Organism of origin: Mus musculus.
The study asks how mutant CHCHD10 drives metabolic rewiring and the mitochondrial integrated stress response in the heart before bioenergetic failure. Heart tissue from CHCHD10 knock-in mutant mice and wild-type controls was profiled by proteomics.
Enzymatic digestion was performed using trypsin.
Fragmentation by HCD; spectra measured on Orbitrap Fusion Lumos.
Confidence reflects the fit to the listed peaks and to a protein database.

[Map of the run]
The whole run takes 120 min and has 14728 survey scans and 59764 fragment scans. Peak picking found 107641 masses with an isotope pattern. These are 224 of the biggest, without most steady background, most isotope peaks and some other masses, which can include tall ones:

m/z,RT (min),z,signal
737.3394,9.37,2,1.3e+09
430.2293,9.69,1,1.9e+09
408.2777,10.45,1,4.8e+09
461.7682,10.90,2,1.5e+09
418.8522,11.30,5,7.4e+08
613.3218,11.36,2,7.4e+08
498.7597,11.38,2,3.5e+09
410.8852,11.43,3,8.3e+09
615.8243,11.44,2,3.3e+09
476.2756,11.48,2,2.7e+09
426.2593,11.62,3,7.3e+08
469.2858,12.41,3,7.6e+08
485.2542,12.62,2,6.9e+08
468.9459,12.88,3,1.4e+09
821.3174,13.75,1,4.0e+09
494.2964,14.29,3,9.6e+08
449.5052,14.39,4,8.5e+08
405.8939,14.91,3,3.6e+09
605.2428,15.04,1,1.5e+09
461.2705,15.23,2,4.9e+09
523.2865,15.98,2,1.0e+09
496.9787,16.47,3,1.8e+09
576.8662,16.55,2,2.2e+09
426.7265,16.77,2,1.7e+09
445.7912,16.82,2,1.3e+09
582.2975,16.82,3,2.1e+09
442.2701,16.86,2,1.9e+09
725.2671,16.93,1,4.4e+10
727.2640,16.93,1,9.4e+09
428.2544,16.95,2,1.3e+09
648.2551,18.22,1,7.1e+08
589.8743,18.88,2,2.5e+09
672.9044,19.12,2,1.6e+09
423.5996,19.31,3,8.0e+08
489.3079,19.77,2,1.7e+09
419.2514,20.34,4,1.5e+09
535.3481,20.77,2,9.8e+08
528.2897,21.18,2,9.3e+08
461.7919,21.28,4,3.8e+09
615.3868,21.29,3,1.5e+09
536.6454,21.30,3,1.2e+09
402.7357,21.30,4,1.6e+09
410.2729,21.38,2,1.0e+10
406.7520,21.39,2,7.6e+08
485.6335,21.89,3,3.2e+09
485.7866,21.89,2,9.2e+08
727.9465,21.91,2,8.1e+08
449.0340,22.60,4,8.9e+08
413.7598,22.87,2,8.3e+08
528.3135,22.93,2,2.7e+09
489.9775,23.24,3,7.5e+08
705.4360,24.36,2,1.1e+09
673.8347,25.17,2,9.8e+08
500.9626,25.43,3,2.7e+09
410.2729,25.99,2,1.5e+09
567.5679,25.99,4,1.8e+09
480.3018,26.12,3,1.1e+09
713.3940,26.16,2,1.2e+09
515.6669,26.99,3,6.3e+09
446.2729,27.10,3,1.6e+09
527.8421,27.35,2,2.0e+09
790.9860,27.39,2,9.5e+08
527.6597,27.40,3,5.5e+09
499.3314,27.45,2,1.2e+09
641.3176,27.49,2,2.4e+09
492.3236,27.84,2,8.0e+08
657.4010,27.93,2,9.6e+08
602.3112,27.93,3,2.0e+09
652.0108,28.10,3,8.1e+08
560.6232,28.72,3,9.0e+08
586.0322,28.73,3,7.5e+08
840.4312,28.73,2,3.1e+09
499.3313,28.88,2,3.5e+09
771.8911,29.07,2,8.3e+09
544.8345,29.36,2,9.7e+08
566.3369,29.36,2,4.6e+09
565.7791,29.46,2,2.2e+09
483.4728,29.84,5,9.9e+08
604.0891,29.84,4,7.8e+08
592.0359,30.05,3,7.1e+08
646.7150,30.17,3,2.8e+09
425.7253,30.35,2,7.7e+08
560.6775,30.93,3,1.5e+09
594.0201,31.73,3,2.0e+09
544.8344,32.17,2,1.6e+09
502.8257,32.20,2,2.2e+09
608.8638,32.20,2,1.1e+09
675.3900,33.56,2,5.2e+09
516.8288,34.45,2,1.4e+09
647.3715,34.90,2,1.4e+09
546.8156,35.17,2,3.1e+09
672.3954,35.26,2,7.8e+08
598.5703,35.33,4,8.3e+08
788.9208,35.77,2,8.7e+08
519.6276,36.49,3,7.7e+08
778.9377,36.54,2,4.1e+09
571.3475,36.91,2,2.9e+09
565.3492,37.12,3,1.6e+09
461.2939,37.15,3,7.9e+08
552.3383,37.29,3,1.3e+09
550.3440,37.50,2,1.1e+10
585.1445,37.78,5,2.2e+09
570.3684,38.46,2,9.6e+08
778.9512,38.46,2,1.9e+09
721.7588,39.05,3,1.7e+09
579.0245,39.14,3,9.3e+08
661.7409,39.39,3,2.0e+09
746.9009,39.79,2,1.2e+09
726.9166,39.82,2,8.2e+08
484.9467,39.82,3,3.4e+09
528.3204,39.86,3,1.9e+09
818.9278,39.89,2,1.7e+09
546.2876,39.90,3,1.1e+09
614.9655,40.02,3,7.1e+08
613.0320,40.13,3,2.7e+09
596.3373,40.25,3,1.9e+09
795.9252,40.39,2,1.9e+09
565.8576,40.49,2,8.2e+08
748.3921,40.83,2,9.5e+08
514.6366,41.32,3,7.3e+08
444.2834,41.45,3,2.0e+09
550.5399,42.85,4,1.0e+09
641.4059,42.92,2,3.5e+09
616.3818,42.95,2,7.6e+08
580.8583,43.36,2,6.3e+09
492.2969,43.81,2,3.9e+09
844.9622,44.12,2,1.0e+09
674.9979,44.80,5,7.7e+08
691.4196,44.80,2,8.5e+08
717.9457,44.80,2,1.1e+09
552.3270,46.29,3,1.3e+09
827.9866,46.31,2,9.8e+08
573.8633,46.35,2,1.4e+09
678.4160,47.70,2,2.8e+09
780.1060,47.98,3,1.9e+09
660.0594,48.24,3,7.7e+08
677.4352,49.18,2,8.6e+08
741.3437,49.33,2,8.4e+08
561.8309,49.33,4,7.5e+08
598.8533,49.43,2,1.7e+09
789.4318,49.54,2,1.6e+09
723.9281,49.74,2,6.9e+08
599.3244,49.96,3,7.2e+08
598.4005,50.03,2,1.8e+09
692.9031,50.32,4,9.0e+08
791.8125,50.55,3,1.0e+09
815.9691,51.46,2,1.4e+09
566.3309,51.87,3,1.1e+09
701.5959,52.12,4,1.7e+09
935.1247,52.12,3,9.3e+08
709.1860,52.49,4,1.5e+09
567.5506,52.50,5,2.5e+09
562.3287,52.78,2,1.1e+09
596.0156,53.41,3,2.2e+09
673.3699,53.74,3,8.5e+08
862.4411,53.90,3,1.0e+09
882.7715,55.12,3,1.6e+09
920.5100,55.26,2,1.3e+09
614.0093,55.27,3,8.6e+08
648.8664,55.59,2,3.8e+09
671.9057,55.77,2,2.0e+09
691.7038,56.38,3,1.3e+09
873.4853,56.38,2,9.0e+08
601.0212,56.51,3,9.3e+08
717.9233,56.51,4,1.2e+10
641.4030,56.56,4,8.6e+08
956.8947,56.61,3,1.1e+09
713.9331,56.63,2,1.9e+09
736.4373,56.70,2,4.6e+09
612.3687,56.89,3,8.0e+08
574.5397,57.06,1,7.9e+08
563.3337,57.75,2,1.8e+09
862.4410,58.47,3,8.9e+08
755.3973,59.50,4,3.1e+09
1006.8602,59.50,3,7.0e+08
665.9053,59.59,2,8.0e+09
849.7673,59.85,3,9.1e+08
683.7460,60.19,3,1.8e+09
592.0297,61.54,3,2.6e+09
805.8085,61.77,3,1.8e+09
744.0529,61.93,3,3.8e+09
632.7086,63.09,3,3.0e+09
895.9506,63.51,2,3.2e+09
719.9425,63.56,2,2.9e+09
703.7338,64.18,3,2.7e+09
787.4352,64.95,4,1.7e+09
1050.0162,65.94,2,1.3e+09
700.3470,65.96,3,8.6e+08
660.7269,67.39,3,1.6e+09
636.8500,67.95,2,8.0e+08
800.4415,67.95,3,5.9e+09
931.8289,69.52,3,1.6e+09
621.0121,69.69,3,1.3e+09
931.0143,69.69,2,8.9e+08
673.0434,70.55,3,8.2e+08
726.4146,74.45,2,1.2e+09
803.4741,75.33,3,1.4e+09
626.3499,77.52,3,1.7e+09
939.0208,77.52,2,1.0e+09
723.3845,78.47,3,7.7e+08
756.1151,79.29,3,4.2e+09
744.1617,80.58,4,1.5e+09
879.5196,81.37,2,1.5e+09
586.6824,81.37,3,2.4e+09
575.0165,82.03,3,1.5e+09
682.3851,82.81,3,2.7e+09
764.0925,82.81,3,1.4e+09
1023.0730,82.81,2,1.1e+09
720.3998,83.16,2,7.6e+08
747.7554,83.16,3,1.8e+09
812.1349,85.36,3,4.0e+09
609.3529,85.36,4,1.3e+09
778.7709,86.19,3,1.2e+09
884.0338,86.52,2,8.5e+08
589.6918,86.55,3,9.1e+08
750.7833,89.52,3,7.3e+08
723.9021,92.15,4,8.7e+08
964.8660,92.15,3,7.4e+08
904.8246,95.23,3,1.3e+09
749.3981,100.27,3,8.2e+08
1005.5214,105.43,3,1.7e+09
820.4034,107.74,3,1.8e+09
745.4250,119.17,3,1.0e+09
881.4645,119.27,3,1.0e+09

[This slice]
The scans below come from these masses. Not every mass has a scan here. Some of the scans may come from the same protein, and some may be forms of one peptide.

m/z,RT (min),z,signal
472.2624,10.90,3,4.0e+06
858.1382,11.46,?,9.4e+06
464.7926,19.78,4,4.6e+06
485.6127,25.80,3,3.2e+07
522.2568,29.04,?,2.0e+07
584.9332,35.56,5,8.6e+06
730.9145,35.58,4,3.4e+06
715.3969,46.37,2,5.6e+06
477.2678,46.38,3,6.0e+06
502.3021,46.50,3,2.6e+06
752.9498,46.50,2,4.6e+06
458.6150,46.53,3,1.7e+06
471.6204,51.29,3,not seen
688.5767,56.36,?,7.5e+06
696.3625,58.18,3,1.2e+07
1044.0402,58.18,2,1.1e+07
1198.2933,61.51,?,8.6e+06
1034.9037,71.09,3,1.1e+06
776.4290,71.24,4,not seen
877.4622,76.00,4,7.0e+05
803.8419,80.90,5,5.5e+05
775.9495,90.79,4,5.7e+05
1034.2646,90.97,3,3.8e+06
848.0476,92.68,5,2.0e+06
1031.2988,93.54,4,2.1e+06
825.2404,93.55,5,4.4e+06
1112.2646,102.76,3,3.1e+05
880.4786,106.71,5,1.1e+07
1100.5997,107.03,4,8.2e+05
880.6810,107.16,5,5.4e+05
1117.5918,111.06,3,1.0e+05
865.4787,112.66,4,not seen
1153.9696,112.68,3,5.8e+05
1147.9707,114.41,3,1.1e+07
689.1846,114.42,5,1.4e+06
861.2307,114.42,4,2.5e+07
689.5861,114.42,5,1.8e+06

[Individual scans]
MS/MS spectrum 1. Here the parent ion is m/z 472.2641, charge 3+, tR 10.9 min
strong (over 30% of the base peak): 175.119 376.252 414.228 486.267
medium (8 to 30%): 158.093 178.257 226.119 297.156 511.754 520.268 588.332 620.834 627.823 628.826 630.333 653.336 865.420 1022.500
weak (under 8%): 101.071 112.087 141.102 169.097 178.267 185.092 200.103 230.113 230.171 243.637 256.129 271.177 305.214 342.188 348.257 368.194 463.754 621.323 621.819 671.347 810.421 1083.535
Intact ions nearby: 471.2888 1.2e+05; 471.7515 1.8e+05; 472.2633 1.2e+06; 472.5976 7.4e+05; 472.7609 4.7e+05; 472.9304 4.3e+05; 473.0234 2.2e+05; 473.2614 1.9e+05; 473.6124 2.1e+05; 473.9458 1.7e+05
Matches: {"(tmtpro)-APN(deam)GQRPVDR": 0.65, "something else": 0.35}
Protein: Lysophosphatidic acid phosphatase type 6 (Acp6, Q8BP40), if the peptide is right
Fragment matches:
ion	m/z
immonium Q	101.071
immonium R-NH3	112.087
y1-NH3	158.093
y1	175.119
y4++	243.637
tag ion	305.214
internal GQR	342.188
a1	348.257
b1	376.252
y7++	414.228
y4	486.267
y9-NH3++	511.754
y9++	520.268
b3	588.332
b9++	620.834
y7-NH3	810.421
y9-NH3	1022.500

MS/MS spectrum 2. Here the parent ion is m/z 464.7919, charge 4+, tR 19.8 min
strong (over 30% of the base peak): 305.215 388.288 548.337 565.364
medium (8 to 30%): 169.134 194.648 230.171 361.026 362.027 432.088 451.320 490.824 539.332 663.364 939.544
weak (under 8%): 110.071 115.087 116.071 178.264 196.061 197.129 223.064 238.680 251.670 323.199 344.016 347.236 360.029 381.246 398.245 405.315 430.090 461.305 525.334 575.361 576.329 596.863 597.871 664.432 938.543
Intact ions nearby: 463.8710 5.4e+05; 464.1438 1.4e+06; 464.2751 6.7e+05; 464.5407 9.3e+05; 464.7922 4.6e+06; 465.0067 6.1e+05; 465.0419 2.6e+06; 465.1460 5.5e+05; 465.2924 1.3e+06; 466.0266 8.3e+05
Matches: {"K(tmtpro)DK(tmtpro)DPVNK(tmtpro)": 0.80, "(tmtpro)-KDK(tmtpro)DPVNK(tmtpro)": 0.10}
The fragments leave the site open.
Protein: Small ribosomal subunit protein eS25 (Rps25, P62852)
Fragment matches for the first candidate:
ion	m/z
internal PV-CO	169.134
internal PV	197.129
tag ion	305.215
y4++	381.246
b5+++	398.245
a1	405.315
y1	451.320
b3++	490.824
b4-H2O++	539.332
b2	548.337
y2	565.364
b5++	596.863
internal DK(tmtpro)D	663.364
y3	664.432

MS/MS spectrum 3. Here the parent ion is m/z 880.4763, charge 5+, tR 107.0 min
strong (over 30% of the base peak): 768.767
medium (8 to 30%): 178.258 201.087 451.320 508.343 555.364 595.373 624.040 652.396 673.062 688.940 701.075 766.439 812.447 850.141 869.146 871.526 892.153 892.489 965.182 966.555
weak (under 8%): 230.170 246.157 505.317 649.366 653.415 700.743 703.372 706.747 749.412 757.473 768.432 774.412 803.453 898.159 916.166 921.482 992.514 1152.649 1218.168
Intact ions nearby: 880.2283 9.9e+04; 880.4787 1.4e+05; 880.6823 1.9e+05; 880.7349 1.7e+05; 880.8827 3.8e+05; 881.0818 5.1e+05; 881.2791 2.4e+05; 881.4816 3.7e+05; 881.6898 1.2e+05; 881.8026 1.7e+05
Matches: no peptide assigned

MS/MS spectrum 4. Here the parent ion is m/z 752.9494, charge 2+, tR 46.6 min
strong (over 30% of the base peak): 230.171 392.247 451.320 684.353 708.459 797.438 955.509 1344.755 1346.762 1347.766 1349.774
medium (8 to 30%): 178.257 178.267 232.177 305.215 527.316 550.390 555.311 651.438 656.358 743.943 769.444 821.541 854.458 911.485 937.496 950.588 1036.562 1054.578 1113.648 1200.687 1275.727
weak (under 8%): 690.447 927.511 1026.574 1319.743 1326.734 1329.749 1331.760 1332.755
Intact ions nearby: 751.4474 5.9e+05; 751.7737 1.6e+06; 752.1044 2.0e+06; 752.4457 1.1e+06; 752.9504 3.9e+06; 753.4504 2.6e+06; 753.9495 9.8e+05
Matches: {"(tmtpro)-SYEIGTVK(tmtpro)": 0.99}
Protein: Oxidoreductase NAD-binding domain-containing protein 1 (Oxnad1, Q8VE38)
Fragment matches:
ion	m/z
tag ion	305.215
b1	392.247
y1	451.320
a2	527.316
y2	550.390
b2	555.311
y3	651.438
a3	656.358
b3	684.353
y4-H2O	690.447
y4	708.459
parent-H2O++	743.943
a4	769.444
b4	797.438
y5	821.541
b5	854.458
a6	927.511
b6-H2O	937.496
y6	950.588
b6	955.509
a7	1026.574
b7-H2O	1036.562
b7	1054.578
y7	1113.648

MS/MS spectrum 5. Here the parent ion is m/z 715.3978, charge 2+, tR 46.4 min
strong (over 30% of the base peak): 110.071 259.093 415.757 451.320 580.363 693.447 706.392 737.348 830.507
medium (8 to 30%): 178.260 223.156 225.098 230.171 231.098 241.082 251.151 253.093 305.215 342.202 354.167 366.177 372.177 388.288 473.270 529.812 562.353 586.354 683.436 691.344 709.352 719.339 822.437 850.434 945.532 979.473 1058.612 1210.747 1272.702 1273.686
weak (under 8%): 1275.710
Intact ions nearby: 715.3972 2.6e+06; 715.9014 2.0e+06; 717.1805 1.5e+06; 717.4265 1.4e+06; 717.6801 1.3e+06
Matches: {"EELLDHLEK(tmtpro)": 0.99}
Protein: Tropomodulin-1 (Tmod1, P49813)
Fragment matches:
ion	m/z
immonium H	110.071
internal HL-CO	223.156
internal DH-CO	225.098
a2	231.098
b2-H2O	241.082
internal HL	251.151
internal DH	253.093
b2	259.093
tag ion	305.215
internal LLD	342.202
b3-H2O	354.167
internal LDH	366.177
b3	372.177
y4++	415.757
y1	451.320
y5++	473.270
y6++	529.812
y2-H2O	562.353
y2	580.363
y7++	586.354
y3	693.447
parent-H2O++	706.392
a6	709.352
b6-H2O	719.339
b6	737.348
a7	822.437
y4	830.507
b7	850.434
y5	945.532
b8	979.473
y6	1058.612

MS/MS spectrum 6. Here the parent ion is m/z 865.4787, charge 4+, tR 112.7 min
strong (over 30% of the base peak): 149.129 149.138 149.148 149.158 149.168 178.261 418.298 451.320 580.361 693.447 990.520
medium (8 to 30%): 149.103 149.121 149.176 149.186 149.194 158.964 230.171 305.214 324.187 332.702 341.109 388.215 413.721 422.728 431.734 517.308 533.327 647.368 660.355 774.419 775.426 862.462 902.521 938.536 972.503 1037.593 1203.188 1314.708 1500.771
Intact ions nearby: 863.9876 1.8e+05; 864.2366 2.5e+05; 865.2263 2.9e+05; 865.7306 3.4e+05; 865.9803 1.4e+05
Matches: {"(tmtpro)-IDNQSQPLGNK(tmtpro)VEM(ox)EIVNMLEK(tmtpro) as its M+1 isotope": 0.95}
Protein: Tropomodulin-1 (Tmod1, P49813)
Fragment matches:
ion	m/z
tag ion	305.214
b1	418.298
y1	451.320
b2	533.327
y2	580.361
b3	647.368
y3	693.447
b4	775.426
b5	862.462
b11++	902.521
y5	938.536
b6-H2O	972.503
b6	990.520
y6	1037.593

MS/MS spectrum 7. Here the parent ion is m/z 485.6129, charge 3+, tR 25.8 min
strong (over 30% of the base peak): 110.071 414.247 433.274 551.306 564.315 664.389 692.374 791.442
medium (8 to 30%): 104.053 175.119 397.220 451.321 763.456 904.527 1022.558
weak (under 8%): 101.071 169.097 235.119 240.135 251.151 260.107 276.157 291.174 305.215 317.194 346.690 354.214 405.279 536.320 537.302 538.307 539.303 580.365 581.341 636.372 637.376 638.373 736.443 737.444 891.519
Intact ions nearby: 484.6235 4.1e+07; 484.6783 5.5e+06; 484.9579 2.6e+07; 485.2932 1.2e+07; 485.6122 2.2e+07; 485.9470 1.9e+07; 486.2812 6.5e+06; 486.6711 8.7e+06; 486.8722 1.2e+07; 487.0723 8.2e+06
Matches: {"(tmtpro)-QMQVLHPAAR": 0.99}
Protein: T-complex protein 1 subunit delta (Cct4, P80315)
Fragment matches:
ion	m/z
immonium Q	101.071
immonium M	104.053
immonium H	110.071
internal PA	169.097
y1	175.119
internal HP	235.119
internal PAA	240.135
internal LH	251.151
internal MQ	260.107
y5++	276.157
tag ion	305.215
y3	317.194
y4-NH3	397.220
a1	405.279
y4	414.247
b1	433.274
a2	536.320
y5	551.306
b2	564.315
y6	664.389
b3	692.374
y7	763.456
b4	791.442
y8	891.519
b5	904.527
y9	1022.558

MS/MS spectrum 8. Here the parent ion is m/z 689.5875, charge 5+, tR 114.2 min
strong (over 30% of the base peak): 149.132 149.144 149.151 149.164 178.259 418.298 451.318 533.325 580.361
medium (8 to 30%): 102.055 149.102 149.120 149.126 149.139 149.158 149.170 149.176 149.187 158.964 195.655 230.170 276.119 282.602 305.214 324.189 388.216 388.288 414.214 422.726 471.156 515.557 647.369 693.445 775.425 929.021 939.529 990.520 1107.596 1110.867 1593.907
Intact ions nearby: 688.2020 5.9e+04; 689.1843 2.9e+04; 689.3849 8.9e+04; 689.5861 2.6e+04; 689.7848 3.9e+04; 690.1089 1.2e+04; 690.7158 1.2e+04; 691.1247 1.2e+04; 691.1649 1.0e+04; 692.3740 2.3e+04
Matches: {"(tmtpro)-IDNQSQPLGNK(tmtpro)VEMEIVNMLEK(tmtpro) as its M+2 isotope": 0.80, "(tmtpro)-IDNQSQPLGNK(tmtpro)VEMEIVN(deam)MLEK(tmtpro) as its M+1 isotope": 0.10}
Either deamidation, or the instrument picked a heavier isotope.
Protein: Tropomodulin-1 (Tmod1, P49813)
Fragment matches for the first candidate:
ion	m/z
immonium E	102.055
tag ion	305.214
b1	418.298
y1	451.318
b2	533.325
y2	580.361
b3	647.369
y3	693.445
b4	775.425
b6	990.520

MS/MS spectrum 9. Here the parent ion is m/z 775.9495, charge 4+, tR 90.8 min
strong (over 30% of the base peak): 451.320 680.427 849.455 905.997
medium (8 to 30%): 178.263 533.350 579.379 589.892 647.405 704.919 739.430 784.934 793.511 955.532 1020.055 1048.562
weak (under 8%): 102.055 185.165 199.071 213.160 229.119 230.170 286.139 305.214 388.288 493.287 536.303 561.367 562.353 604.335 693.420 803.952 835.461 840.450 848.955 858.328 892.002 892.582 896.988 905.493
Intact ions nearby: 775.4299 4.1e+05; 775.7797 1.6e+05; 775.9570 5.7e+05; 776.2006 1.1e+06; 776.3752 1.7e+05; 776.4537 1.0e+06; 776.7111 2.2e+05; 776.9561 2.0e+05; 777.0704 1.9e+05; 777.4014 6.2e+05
Matches: {"(tmtpro)-K(tmtpro)LGGTIDDC(cam)ELVEGLVLTQK(tmtpro)": 0.99}
Protein: T-complex protein 1 subunit delta (Cct4, P80315)
Fragment matches:
ion	m/z
immonium E	102.055
internal LV-CO	185.165
internal LV	213.160
internal ID	229.119
internal VEG	286.139
tag ion	305.214
y1	451.320
b5++	533.350
y2-H2O	561.367
y2-NH3	562.353
y2	579.379
b6++	589.892
b7++	647.405
y3	680.427
b8++	704.919
b9++	784.934
y4	793.511
b10-H2O++	840.450
b10++	849.455
y5	892.582
b11-H2O++	896.988
b11++	905.997
b12++	955.532
b13++	1020.055
b14++	1048.562

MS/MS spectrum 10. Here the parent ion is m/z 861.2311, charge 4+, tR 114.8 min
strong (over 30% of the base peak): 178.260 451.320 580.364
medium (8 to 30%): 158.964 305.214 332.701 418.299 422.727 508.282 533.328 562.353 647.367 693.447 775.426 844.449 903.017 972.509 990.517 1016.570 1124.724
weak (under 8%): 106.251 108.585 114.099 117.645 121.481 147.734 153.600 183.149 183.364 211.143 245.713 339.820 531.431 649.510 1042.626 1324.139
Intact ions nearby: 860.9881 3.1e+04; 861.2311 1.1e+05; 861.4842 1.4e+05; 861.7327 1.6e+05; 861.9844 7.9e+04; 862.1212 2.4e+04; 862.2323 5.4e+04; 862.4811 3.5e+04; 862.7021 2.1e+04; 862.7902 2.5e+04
Matches: {"(tmtpro)-IDNQSQPLGNK(tmtpro)VEMEIVNMLEK(tmtpro)": 0.90}
Protein: Tropomodulin-1 (Tmod1, P49813)
Fragment matches:
ion	m/z
internal PL-CO	183.149
internal PL	211.143
tag ion	305.214
b1	418.299
y1	451.320
b2	533.328
y2-H2O	562.353
y2	580.364
b3	647.367
y3	693.447
b4	775.426
b5-H2O	844.449
b6-H2O	972.509
b6	990.517
b13++	1016.570

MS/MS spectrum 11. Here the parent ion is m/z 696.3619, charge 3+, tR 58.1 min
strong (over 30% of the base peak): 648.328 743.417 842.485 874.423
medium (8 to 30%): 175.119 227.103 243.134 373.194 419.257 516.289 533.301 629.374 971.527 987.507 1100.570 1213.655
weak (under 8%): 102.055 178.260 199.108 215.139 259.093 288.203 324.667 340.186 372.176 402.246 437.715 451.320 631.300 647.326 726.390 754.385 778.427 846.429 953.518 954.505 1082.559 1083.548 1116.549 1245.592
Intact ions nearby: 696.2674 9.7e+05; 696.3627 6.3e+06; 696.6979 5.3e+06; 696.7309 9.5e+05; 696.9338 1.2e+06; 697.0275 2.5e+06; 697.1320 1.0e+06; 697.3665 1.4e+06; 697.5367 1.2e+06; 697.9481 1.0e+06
Matches: {"(tmtpro)-NNDPELEEVNLNNIR": 0.99}
Protein: Tropomodulin-1 (Tmod1, P49813)
Fragment matches:
ion	m/z
immonium E	102.055
y1	175.119
internal PE-CO	199.108
internal EL-CO	215.139
internal PE	227.103
internal EL	243.134
internal EE	259.093
y2	288.203
internal PEL	340.186
internal ELE	372.176
y3	402.246
b1	419.257
y4	516.289
b2	533.301
y5	629.374
b3-NH3	631.300
b3	648.328
y6-NH3	726.390
y6	743.417
y7	842.485
a5	846.429
b5	874.423
y8-H2O	953.518
y8-NH3	954.505
y8	971.527
b6	987.507
y9-H2O	1082.559
y9-NH3	1083.548
y9	1100.570
b7	1116.549
y10	1213.655
b8	1245.592

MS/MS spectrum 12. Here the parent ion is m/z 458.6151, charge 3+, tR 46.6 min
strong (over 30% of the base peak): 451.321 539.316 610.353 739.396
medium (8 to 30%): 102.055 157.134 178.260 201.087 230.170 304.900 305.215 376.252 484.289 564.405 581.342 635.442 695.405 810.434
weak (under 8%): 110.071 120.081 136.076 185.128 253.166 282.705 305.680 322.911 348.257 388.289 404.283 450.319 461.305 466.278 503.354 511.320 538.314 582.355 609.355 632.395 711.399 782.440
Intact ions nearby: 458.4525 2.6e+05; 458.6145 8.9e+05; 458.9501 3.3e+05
Matches: {"(tmtpro)-AYAEALK(tmtpro)": 0.99}
Protein: Tropomodulin-1 (Tmod1, P49813)
Fragment matches:
ion	m/z
immonium E	102.055
immonium Y	136.076
internal AL-CO	157.134
internal AL	185.128
internal AE	201.087
y2++	282.705
tag ion	305.215
a1	348.257
b1	376.252
y1	451.321
a2	511.320
b2	539.316
y2	564.405
a3	582.355
b3	610.353
y3	635.442
a4	711.399
b4	739.396
a5	782.440
b5	810.434

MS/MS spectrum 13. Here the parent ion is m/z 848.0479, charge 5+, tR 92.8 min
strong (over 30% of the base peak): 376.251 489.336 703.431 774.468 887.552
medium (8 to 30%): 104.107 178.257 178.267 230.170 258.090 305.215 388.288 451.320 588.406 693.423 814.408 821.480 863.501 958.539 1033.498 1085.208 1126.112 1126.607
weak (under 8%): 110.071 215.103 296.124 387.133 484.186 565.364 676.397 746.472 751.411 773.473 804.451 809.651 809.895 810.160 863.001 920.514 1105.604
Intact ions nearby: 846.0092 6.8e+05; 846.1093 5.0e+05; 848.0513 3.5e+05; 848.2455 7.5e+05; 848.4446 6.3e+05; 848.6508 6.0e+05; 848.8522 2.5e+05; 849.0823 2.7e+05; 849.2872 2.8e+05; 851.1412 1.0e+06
Matches: {"(tmtpro)-AIVDALPPPC(cam)ESAC(cam)SLPTDVDK(tmtpro)WFHQQK(tmtpro)N": 0.90}
Protein: Inorganic pyrophosphatase (Ppa1, Q9D819)
Fragment matches:
ion	m/z
immonium H	110.071
internal VD	215.103
internal PC(cam)	258.090
tag ion	305.215
b1	376.251
internal PC(cam)E	387.133
internal PPC(cam)E	484.186
b2	489.336
y2	565.364
b3	588.406
y3-NH3	676.397
y3	693.423
b4	703.431
a5	746.472
b5	774.468
y4-NH3	804.451
y4	821.480
b6	887.552
y5	958.539
y6	1105.604
y13++	1126.112
y13++ iso1	1126.607

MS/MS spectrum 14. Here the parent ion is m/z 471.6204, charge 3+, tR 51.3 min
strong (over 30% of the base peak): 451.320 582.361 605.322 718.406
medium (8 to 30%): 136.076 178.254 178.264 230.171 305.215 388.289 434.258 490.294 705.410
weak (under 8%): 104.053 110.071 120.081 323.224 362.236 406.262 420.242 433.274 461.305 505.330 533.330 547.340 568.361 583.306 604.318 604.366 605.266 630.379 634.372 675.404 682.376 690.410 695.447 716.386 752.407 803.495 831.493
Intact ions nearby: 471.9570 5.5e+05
Matches: {"(tmtpro)-GQDLIMK(tmtpro)": 0.90}
Protein: DnaJ homolog subfamily A member 4 (Dnaja4, Q9JMC3)
Fragment matches:
ion	m/z
immonium M	104.053
tag ion	305.215
b1	362.236
y1	451.320
b2	490.294
y2	582.361
b3	605.322
a4	690.410
y3	695.447
b4	718.406
a5	803.495
b5	831.493

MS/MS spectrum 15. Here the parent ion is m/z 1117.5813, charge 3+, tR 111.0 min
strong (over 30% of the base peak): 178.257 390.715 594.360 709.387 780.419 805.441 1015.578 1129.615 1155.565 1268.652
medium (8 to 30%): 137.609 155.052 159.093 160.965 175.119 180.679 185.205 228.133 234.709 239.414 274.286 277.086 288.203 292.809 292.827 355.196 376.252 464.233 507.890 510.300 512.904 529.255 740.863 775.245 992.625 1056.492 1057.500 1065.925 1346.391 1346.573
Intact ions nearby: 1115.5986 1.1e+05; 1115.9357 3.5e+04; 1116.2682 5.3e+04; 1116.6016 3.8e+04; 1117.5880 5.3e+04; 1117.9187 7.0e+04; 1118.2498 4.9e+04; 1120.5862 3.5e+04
Matches: {"(tmtpro)-AFADAM(ox)EVIPSTLAENAGLNPISTVTELR": 0.90}
Protein: T-complex protein 1 subunit delta (Cct4, P80315)
Fragment matches:
ion	m/z
y1	175.119
internal LN	228.133
internal M(ox)E	277.086
y2	288.203
b1	376.252
b3	594.360
b4	709.387
b5	780.419
y7	805.441
y9	1015.578
b7	1056.492
b7 iso1	1057.500
y10	1129.615
b8	1155.565
b9	1268.652

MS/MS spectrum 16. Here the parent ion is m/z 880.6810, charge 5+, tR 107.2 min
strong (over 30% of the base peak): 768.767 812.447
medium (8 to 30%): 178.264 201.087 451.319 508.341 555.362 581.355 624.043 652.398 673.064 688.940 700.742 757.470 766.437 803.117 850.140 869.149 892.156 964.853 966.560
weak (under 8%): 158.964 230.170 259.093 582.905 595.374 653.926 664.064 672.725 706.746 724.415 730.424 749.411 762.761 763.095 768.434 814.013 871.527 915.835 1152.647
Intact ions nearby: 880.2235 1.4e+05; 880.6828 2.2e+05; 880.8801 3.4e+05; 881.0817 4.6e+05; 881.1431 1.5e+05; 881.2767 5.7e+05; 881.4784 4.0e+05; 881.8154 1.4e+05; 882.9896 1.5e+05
Matches: {"(tmtpro)-TIGTK(tmtpro)PVAHIDQFTADMLGSAELAEEVSLNGSGK(tmtpro)": 0.99}
Protein: T-complex protein 1 subunit delta (Cct4, P80315)
Fragment matches:
ion	m/z
internal AE	201.087
internal EE	259.093
y1	451.319
y2	508.341
b5++	555.362
b11+++	581.355
y3	595.374
b12+++	624.043
y4	652.398
b13+++	673.064
b8++	688.940
b14+++	706.746
b15+++	730.424
y5-NH3	749.411
b9++	757.470
y5	766.437
b16+++	768.767
b17+++	812.447
b10++	814.013
b18+++	850.140
b19+++	869.149
b11++	871.527
b22+++	964.853
y7	966.560
b16++	1152.647

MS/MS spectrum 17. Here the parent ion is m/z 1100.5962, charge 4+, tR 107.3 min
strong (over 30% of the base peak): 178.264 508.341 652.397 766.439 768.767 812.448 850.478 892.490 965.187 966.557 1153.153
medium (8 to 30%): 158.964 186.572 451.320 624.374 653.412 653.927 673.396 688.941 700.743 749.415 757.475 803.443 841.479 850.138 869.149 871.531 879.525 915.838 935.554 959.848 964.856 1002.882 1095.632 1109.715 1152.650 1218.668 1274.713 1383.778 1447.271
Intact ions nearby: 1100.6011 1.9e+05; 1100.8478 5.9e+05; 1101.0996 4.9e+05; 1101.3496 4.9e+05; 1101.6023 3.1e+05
Same neutral mass as scan 16, at another charge and at about the same time. The peaks in common include that scan's b18+++, b19+++, b22+++, y1, y2, y4, y5 and y7.
Matches: {"(tmtpro)-TIGTK(tmtpro)PVAHIDQFTADMLGSAELAEEVSLNGSGK(tmtpro)": 0.99}
Protein: T-complex protein 1 subunit delta (Cct4, P80315)
Fragment matches:
ion	m/z
y1	451.320
y2	508.341
y4	652.397
b8++	688.941
y5-NH3	749.415
b9++	757.475
y5	766.439
b16+++	768.767
b17+++	812.448
b18+++	850.138
b18+++ iso1	850.478
b19+++	869.149
b11++	871.531
y6	879.525
b12++	935.554
b22+++	964.856
b22+++ iso1	965.187
y7	966.557
b5	1109.715
b16++	1152.650
b16++ iso1	1153.153
b18++	1274.713

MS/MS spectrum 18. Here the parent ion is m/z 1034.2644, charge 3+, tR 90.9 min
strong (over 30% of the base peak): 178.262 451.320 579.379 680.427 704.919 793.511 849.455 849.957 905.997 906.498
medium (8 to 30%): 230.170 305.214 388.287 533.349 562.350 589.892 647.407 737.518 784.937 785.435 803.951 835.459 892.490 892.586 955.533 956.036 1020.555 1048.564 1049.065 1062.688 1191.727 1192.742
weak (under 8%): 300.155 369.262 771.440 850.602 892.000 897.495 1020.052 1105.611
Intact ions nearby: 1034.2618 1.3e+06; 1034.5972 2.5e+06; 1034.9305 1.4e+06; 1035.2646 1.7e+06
The same neutral mass as scan 9, at another charge and at about the same time. Recurring here: scan 9's b12++, b13++, b14++, y1, y2, y3, y4 and y5.
Matches: {"(tmtpro)-K(tmtpro)LGGTIDDC(cam)ELVEGLVLTQK(tmtpro)": 0.99}
Protein: T-complex protein 1 subunit delta (Cct4, P80315)
Fragment matches:
ion	m/z
internal EGL	300.155
tag ion	305.214
b1++	369.262
y1	451.320
b5++	533.349
y2-NH3	562.350
y2	579.379
b6++	589.892
b7++	647.407
y3	680.427
b8++	704.919
b1	737.518
b9++	784.937
b9++ iso1	785.435
y4	793.511
b10++	849.455
b10++ iso1	849.957
b2	850.602
y5	892.586
b11++	905.997
b11++ iso1	906.498
b12++	955.533
b12++ iso1	956.036
b13++	1020.052
b13++ iso1	1020.555
b14++	1048.564
b14++ iso1	1049.065
y7	1062.688
y8	1191.727

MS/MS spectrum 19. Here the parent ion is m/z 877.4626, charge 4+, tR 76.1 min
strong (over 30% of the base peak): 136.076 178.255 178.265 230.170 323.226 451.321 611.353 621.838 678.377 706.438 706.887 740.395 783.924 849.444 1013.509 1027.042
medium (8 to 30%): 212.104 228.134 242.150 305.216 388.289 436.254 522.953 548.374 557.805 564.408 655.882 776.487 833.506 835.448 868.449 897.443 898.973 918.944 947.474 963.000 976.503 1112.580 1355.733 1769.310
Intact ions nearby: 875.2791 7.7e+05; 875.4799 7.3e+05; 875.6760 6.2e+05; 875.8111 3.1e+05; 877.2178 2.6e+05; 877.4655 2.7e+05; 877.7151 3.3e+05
Matches: {"(tmtpro)-GM(ox)QVHIQQIGPGMVQQIQTVC(cam)IEC(cam)K(tmtpro)": 0.99}
Protein: DnaJ homolog subfamily A member 4 (Dnaja4, Q9JMC3)
Fragment matches:
ion	m/z
internal GPG	212.104
internal QV	228.134
internal IQ	242.150
tag ion	305.216
y1	451.321
b7++	557.805
y2	611.353
b8++	621.838
b9++	678.377
b10++	706.887
y3	740.395
b12++	783.924
b13++	849.444
b14++	898.973
b15++	963.000
y5	1013.509
b16++	1027.042
y6	1112.580

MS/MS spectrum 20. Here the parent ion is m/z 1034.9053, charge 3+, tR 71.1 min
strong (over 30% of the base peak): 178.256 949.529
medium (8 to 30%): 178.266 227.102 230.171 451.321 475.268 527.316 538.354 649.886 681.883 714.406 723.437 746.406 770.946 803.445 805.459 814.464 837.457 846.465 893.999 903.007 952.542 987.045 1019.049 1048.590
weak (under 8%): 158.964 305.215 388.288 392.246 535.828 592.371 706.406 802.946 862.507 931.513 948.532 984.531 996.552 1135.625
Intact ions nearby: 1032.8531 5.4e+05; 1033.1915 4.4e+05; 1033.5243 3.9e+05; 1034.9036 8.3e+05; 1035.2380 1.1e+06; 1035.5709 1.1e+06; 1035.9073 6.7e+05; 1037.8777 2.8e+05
Matches: {"(tmtpro)-SYM(ox)K(tmtpro)IDELSLYSVPEGQSK(tmtpro)": 0.99}
Protein: MICOS complex subunit Mic26 (Apoo, Q9DCZ4)
Fragment matches:
ion	m/z
internal PE	227.102
tag ion	305.215
b1	392.246
y1	451.321
y6++	475.268
a2	527.316
y2	538.354
b6++	681.883
y4-NH3	706.406
y4	723.437
b7++	746.406
b8++	802.946
b8++ iso1	803.445
b9-H2O++	837.457
b9++	846.465
b10-H2O++	893.999
b10++	903.007
y6-H2O	931.513
y6	949.529
b11++	984.531
b12-H2O++	1019.049
y7	1048.590
y8	1135.625

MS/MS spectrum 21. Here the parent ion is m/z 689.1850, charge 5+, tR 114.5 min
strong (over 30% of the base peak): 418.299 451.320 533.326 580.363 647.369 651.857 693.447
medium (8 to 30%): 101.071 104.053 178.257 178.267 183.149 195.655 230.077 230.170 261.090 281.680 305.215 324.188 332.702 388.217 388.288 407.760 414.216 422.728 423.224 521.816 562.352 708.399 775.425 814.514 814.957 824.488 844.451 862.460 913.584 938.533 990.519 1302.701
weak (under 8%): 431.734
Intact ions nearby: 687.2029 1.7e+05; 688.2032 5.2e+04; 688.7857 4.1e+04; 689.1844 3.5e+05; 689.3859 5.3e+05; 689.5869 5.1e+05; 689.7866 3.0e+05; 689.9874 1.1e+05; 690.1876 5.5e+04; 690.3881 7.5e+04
Same neutral mass as scan 10, in a different charge state and at about the same time. Recurring here: scan 10's b1, b2, b3, b4, b6, y1, y2 and y3.
Matches: {"(tmtpro)-IDNQSQPLGNK(tmtpro)VEMEIVNMLEK(tmtpro)": 0.99}
Protein: Tropomodulin-1 (Tmod1, P49813)
Fragment matches:
ion	m/z
immonium Q	101.071
immonium M	104.053
internal DN	230.077
internal EM	261.090
y2-H2O++	281.680
tag ion	305.215
b1	418.299
y1	451.320
b2	533.326
y2-H2O	562.352
y2	580.363
b3	647.369
y3	693.447
b4	775.425
internal PLGNK(tmtpro)	814.514
y4	824.488
b5-H2O	844.451
b5	862.460
internal PLGNK(tmtpro)V	913.584
y5	938.533
b6	990.519

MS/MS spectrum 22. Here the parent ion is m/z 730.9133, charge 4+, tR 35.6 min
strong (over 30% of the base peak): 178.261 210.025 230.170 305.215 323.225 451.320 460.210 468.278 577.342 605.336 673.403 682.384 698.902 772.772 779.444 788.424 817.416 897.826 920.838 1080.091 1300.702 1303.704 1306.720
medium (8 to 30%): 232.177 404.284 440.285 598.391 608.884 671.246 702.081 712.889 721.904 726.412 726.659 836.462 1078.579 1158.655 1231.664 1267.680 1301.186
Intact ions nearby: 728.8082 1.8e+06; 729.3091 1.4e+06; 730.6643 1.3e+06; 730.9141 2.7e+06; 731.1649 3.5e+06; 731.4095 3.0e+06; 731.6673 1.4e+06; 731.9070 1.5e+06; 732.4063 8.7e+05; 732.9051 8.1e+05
Matches: {"(tmtpro)-YHPDK(tmtpro)NPDEGEK(tmtpro)FK(tmtpro)": 0.99}
Protein: DnaJ homolog subfamily A member 4 (Dnaja4, Q9JMC3)
Fragment matches:
ion	m/z
tag ion	305.215
a1	440.285
y1	451.320
b1	468.278
a2	577.342
y2	598.391
b2	605.336
y5++	608.884
y6++	673.403
b6++	682.384
y10+++	702.081
b7-H2O++	721.904
parent-H2O++++	726.412
parent-NH3++++	726.659
y12+++	772.772
y8++	779.444
b8++	788.424
b4	817.416
y9++	836.462
y12++	1158.655

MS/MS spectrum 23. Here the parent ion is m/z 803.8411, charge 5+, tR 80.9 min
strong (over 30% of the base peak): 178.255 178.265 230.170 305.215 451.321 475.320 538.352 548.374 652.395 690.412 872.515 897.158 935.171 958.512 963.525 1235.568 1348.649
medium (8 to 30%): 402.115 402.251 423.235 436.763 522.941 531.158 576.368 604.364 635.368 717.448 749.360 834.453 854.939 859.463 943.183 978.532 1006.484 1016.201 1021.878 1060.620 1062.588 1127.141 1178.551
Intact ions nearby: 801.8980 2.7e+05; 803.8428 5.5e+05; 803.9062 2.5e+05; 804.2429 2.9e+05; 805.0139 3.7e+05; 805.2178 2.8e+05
Matches: {"(tmtpro)-GLEILTDM(ox)SRPVQLSDRETLLNSATTSLNSK(tmtpro) as its M+1 isotope": 0.50, "something else": 0.50}
Protein: T-complex protein 1 subunit delta (Cct4, P80315), if the peptide is right
Fragment matches:
ion	m/z
tag ion	305.215
y1	451.321
b2	475.320
y2	538.352
a3	576.368
b3	604.364
y3-NH3	635.368
y3	652.395
b4	717.448

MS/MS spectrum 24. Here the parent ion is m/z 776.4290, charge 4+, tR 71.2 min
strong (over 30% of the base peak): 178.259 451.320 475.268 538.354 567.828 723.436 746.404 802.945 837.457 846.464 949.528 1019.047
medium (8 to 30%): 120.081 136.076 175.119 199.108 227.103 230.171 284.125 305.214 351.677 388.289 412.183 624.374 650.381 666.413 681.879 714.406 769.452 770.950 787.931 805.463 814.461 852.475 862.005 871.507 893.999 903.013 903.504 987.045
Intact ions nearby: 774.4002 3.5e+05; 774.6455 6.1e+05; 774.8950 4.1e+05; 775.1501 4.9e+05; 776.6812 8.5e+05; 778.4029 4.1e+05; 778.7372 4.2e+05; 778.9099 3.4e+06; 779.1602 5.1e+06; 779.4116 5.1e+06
Same neutral mass as scan 20, in a different charge state and at about the same time. The peaks in common include scan 20's b8++, b9++, b10++, y1, y2, y4, y6 and y6++.
Matches: {"(tmtpro)-SYM(ox)K(tmtpro)IDELSLYSVPEGQSK(tmtpro)": 0.99}
Protein: MICOS complex subunit Mic26 (Apoo, Q9DCZ4)
Fragment matches:
ion	m/z
immonium Y	136.076
internal PE-CO	199.108
internal PE	227.103
internal PEG	284.125
tag ion	305.214
internal PEGQ	412.183
y1	451.320
y6++	475.268
y2	538.354
b4++	567.828
b5++	624.374
y3	666.413
b6++	681.879
y4	723.436
b7++	746.404
b8++	802.945
b9-H2O++	837.457
b9++	846.464
y5	852.475
b10-H2O++	893.999
b10++	903.013
y6	949.528
b12-H2O++	1019.047

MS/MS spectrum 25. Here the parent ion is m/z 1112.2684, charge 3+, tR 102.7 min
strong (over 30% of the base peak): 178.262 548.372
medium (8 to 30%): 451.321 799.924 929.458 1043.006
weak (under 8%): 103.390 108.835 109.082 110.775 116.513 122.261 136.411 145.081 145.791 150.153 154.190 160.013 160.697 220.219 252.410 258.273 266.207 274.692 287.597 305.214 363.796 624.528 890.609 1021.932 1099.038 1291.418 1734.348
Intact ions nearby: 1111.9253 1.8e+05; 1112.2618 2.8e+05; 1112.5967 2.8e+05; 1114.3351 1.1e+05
Matches: not identified

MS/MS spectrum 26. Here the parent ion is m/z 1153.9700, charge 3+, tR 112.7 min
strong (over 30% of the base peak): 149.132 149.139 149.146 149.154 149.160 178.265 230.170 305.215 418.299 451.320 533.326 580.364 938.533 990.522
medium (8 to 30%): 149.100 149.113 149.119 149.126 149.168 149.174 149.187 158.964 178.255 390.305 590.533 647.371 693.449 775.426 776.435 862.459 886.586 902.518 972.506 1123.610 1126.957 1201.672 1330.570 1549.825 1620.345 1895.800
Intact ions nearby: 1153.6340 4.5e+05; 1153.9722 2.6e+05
Matches: {"(tmtpro)-IDNQSQPLGNK(tmtpro)VEM(ox)EIVNMLEK(tmtpro) as its M+2 isotope": 0.95}
Protein: Tropomodulin-1 (Tmod1, P49813)
Fragment matches:
ion	m/z
tag ion	305.215
a1	390.305
b1	418.299
y1	451.320
b2	533.326
y2	580.364
b3	647.371
y3	693.449
b4	775.426
b4 iso1	776.435
b5	862.459
b11++	902.518
y5	938.533
b6-H2O	972.506
b6	990.522

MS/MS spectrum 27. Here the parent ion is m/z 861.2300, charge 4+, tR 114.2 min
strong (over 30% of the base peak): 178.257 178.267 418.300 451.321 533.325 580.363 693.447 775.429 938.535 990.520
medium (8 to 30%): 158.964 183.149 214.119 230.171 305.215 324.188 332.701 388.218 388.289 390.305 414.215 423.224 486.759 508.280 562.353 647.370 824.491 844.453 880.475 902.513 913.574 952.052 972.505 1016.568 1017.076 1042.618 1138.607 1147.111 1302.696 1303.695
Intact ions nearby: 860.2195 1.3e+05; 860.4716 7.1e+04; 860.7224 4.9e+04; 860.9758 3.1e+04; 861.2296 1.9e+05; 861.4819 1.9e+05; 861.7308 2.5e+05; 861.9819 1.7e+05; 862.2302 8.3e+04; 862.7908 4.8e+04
The same neutral mass as scan 21, in a different charge state and at about the same time. The peaks in common include scan 21's b3, b4, b6, y1, y2, y3, y4 and y5.
Matches: {"(tmtpro)-IDNQSQPLGNK(tmtpro)VEMEIVNMLEK(tmtpro)": 0.99}
Protein: Tropomodulin-1 (Tmod1, P49813)
Fragment matches:
ion	m/z
internal VN	214.119
tag ion	305.215
a1	390.305
b1	418.300
y1	451.321
b2	533.325
y2-H2O	562.353
y2	580.363
b3	647.370
y3	693.447
b4	775.429
y4	824.491
b5-H2O	844.453
b11++	902.513
y5	938.535
b12++	952.052
b6-H2O	972.505
b6	990.520
b13++	1016.568
b13++ iso1	1017.076

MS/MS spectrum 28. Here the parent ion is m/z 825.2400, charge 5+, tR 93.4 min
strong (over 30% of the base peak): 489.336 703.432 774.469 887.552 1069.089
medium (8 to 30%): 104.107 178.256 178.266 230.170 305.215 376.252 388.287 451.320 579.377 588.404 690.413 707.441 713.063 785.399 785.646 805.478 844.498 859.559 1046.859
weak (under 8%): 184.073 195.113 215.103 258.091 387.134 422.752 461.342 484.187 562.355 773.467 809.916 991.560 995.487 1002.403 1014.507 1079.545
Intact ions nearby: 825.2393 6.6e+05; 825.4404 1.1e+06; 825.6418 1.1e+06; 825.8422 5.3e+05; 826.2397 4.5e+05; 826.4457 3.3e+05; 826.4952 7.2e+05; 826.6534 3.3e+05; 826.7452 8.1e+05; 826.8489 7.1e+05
Compared with scan 13, the neutral mass is about 114.04 Da lighter. Recurring here: that scan's b1, b2, b3, b4, b5 and b6. Moved by the same mass: that scan's y2 to 451.320 (y1 here), y3 to 579.377 (y2 here), y4 to 707.441 (y3 here), y5 to 844.498 (y4 here), y6 to 991.560 (y5 here).
Matches: {"(tmtpro)-AIVDALPPPC(cam)ESAC(cam)SLPTDVDK(tmtpro)WFHQQK(tmtpro)": 0.99}
Protein: Inorganic pyrophosphatase (Ppa1, Q9D819)
Fragment matches:
ion	m/z
internal PP	195.113
internal VD	215.103
internal PC(cam)	258.091
tag ion	305.215
b1	376.252
internal PC(cam)E	387.134
y4++	422.752
y1	451.320
a2	461.342
internal PPC(cam)E	484.187
b2	489.336
y2-NH3	562.355
y2	579.377
b3	588.404
y3-NH3	690.413
b4	703.432
y3	707.441
y12+++	713.063
b5	774.469
y7++	805.478
y4	844.498
a6	859.559
b6	887.552
y5	991.560
y20+++	1014.507
y21+++	1046.859
y12++	1069.089

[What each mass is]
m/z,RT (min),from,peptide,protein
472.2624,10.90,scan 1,(tmtpro)-APN(deam)GQRPVDR (uncertain),"Acp6, if the peptide is right"
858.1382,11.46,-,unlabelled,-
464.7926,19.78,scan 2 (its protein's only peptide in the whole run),K(tmtpro)DK(tmtpro)DPVNK(tmtpro) (site uncertain),Rps25 (rests on one peptide)
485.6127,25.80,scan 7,(tmtpro)-QMQVLHPAAR,Cct4
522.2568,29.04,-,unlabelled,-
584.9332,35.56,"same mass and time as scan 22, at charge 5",(tmtpro)-YHPDK(tmtpro)NPDEGEK(tmtpro)FK(tmtpro),Dnaja4
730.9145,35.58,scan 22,(tmtpro)-YHPDK(tmtpro)NPDEGEK(tmtpro)FK(tmtpro),Dnaja4
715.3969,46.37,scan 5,EELLDHLEK(tmtpro),Tmod1
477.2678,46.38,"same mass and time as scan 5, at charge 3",EELLDHLEK(tmtpro),Tmod1
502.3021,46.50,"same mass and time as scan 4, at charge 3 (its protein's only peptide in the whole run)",(tmtpro)-SYEIGTVK(tmtpro),Oxnad1 (rests on one peptide)
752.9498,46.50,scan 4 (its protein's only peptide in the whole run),(tmtpro)-SYEIGTVK(tmtpro),Oxnad1 (rests on one peptide)
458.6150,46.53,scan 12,(tmtpro)-AYAEALK(tmtpro),Tmod1
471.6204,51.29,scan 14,(tmtpro)-GQDLIMK(tmtpro),Dnaja4
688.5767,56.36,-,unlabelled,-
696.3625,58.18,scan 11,(tmtpro)-NNDPELEEVNLNNIR,Tmod1
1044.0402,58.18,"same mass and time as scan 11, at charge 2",(tmtpro)-NNDPELEEVNLNNIR,Tmod1
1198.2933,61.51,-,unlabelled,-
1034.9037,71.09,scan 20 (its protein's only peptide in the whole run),(tmtpro)-SYM(ox)K(tmtpro)IDELSLYSVPEGQSK(tmtpro),Apoo (rests on one peptide)
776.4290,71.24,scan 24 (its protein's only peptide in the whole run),(tmtpro)-SYM(ox)K(tmtpro)IDELSLYSVPEGQSK(tmtpro),Apoo (rests on one peptide)
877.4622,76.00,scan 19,(tmtpro)-GM(ox)QVHIQQIGPGMVQQIQTVC(cam)IEC(cam)K(tmtpro),Dnaja4
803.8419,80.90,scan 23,(tmtpro)-GLEILTDM(ox)SRPVQLSDRETLLNSATTSLNSK(tmtpro) as its M+1 isotope (uncertain),"Cct4, if the peptide is right"
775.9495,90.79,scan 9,(tmtpro)-K(tmtpro)LGGTIDDC(cam)ELVEGLVLTQK(tmtpro),Cct4
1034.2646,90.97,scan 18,(tmtpro)-K(tmtpro)LGGTIDDC(cam)ELVEGLVLTQK(tmtpro),Cct4
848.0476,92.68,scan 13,(tmtpro)-AIVDALPPPC(cam)ESAC(cam)SLPTDVDK(tmtpro)WFHQQK(tmtpro)N,Ppa1
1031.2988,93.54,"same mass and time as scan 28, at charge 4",(tmtpro)-AIVDALPPPC(cam)ESAC(cam)SLPTDVDK(tmtpro)WFHQQK(tmtpro),Ppa1
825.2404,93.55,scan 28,(tmtpro)-AIVDALPPPC(cam)ESAC(cam)SLPTDVDK(tmtpro)WFHQQK(tmtpro),Ppa1
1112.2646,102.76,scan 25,unlabelled,-
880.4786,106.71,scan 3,unlabelled,-
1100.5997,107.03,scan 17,(tmtpro)-TIGTK(tmtpro)PVAHIDQFTADMLGSAELAEEVSLNGSGK(tmtpro),Cct4
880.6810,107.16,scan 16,(tmtpro)-TIGTK(tmtpro)PVAHIDQFTADMLGSAELAEEVSLNGSGK(tmtpro),Cct4
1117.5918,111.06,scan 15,(tmtpro)-AFADAM(ox)EVIPSTLAENAGLNPISTVTELR,Cct4
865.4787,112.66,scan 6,(tmtpro)-IDNQSQPLGNK(tmtpro)VEM(ox)EIVNMLEK(tmtpro) as its M+1 isotope,Tmod1
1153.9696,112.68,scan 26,(tmtpro)-IDNQSQPLGNK(tmtpro)VEM(ox)EIVNMLEK(tmtpro) as its M+2 isotope,Tmod1
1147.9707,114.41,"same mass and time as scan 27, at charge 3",(tmtpro)-IDNQSQPLGNK(tmtpro)VEMEIVNMLEK(tmtpro),Tmod1
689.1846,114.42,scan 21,(tmtpro)-IDNQSQPLGNK(tmtpro)VEMEIVNMLEK(tmtpro),Tmod1
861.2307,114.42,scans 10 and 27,(tmtpro)-IDNQSQPLGNK(tmtpro)VEMEIVNMLEK(tmtpro),Tmod1
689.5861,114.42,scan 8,(tmtpro)-IDNQSQPLGNK(tmtpro)VEMEIVNMLEK(tmtpro) as its M+2 isotope (uncertain),Tmod1

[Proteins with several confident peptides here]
- Scans 5, 6, 8, 10, 11, 12, 21, 26 and 27: 4 peptides of Tropomodulin-1 (Tmod1, P49813). These scans cover residues 65-73, 192-206, 215-221 and 287-308 of its 359 residues.
- Scans 7, 9, 15, 16, 17 and 18: 4 peptides of T-complex protein 1 subunit delta (Cct4, P80315). These scans cover residues 80-89, 213-232, 339-372 and 453-481 of its 539 residues. Scan 23 may belong here too.
- Scans 13 and 28: 2 peptides of Inorganic pyrophosphatase (Ppa1, Q9D819). These scans cover residues 261-289 of its 289 residues.
- Scans 14, 19 and 22: 3 peptides of DnaJ homolog subfamily A member 4 (Dnaja4, Q9JMC3). These scans cover residues 33-46, 158-182 and 256-262 of its 397 residues.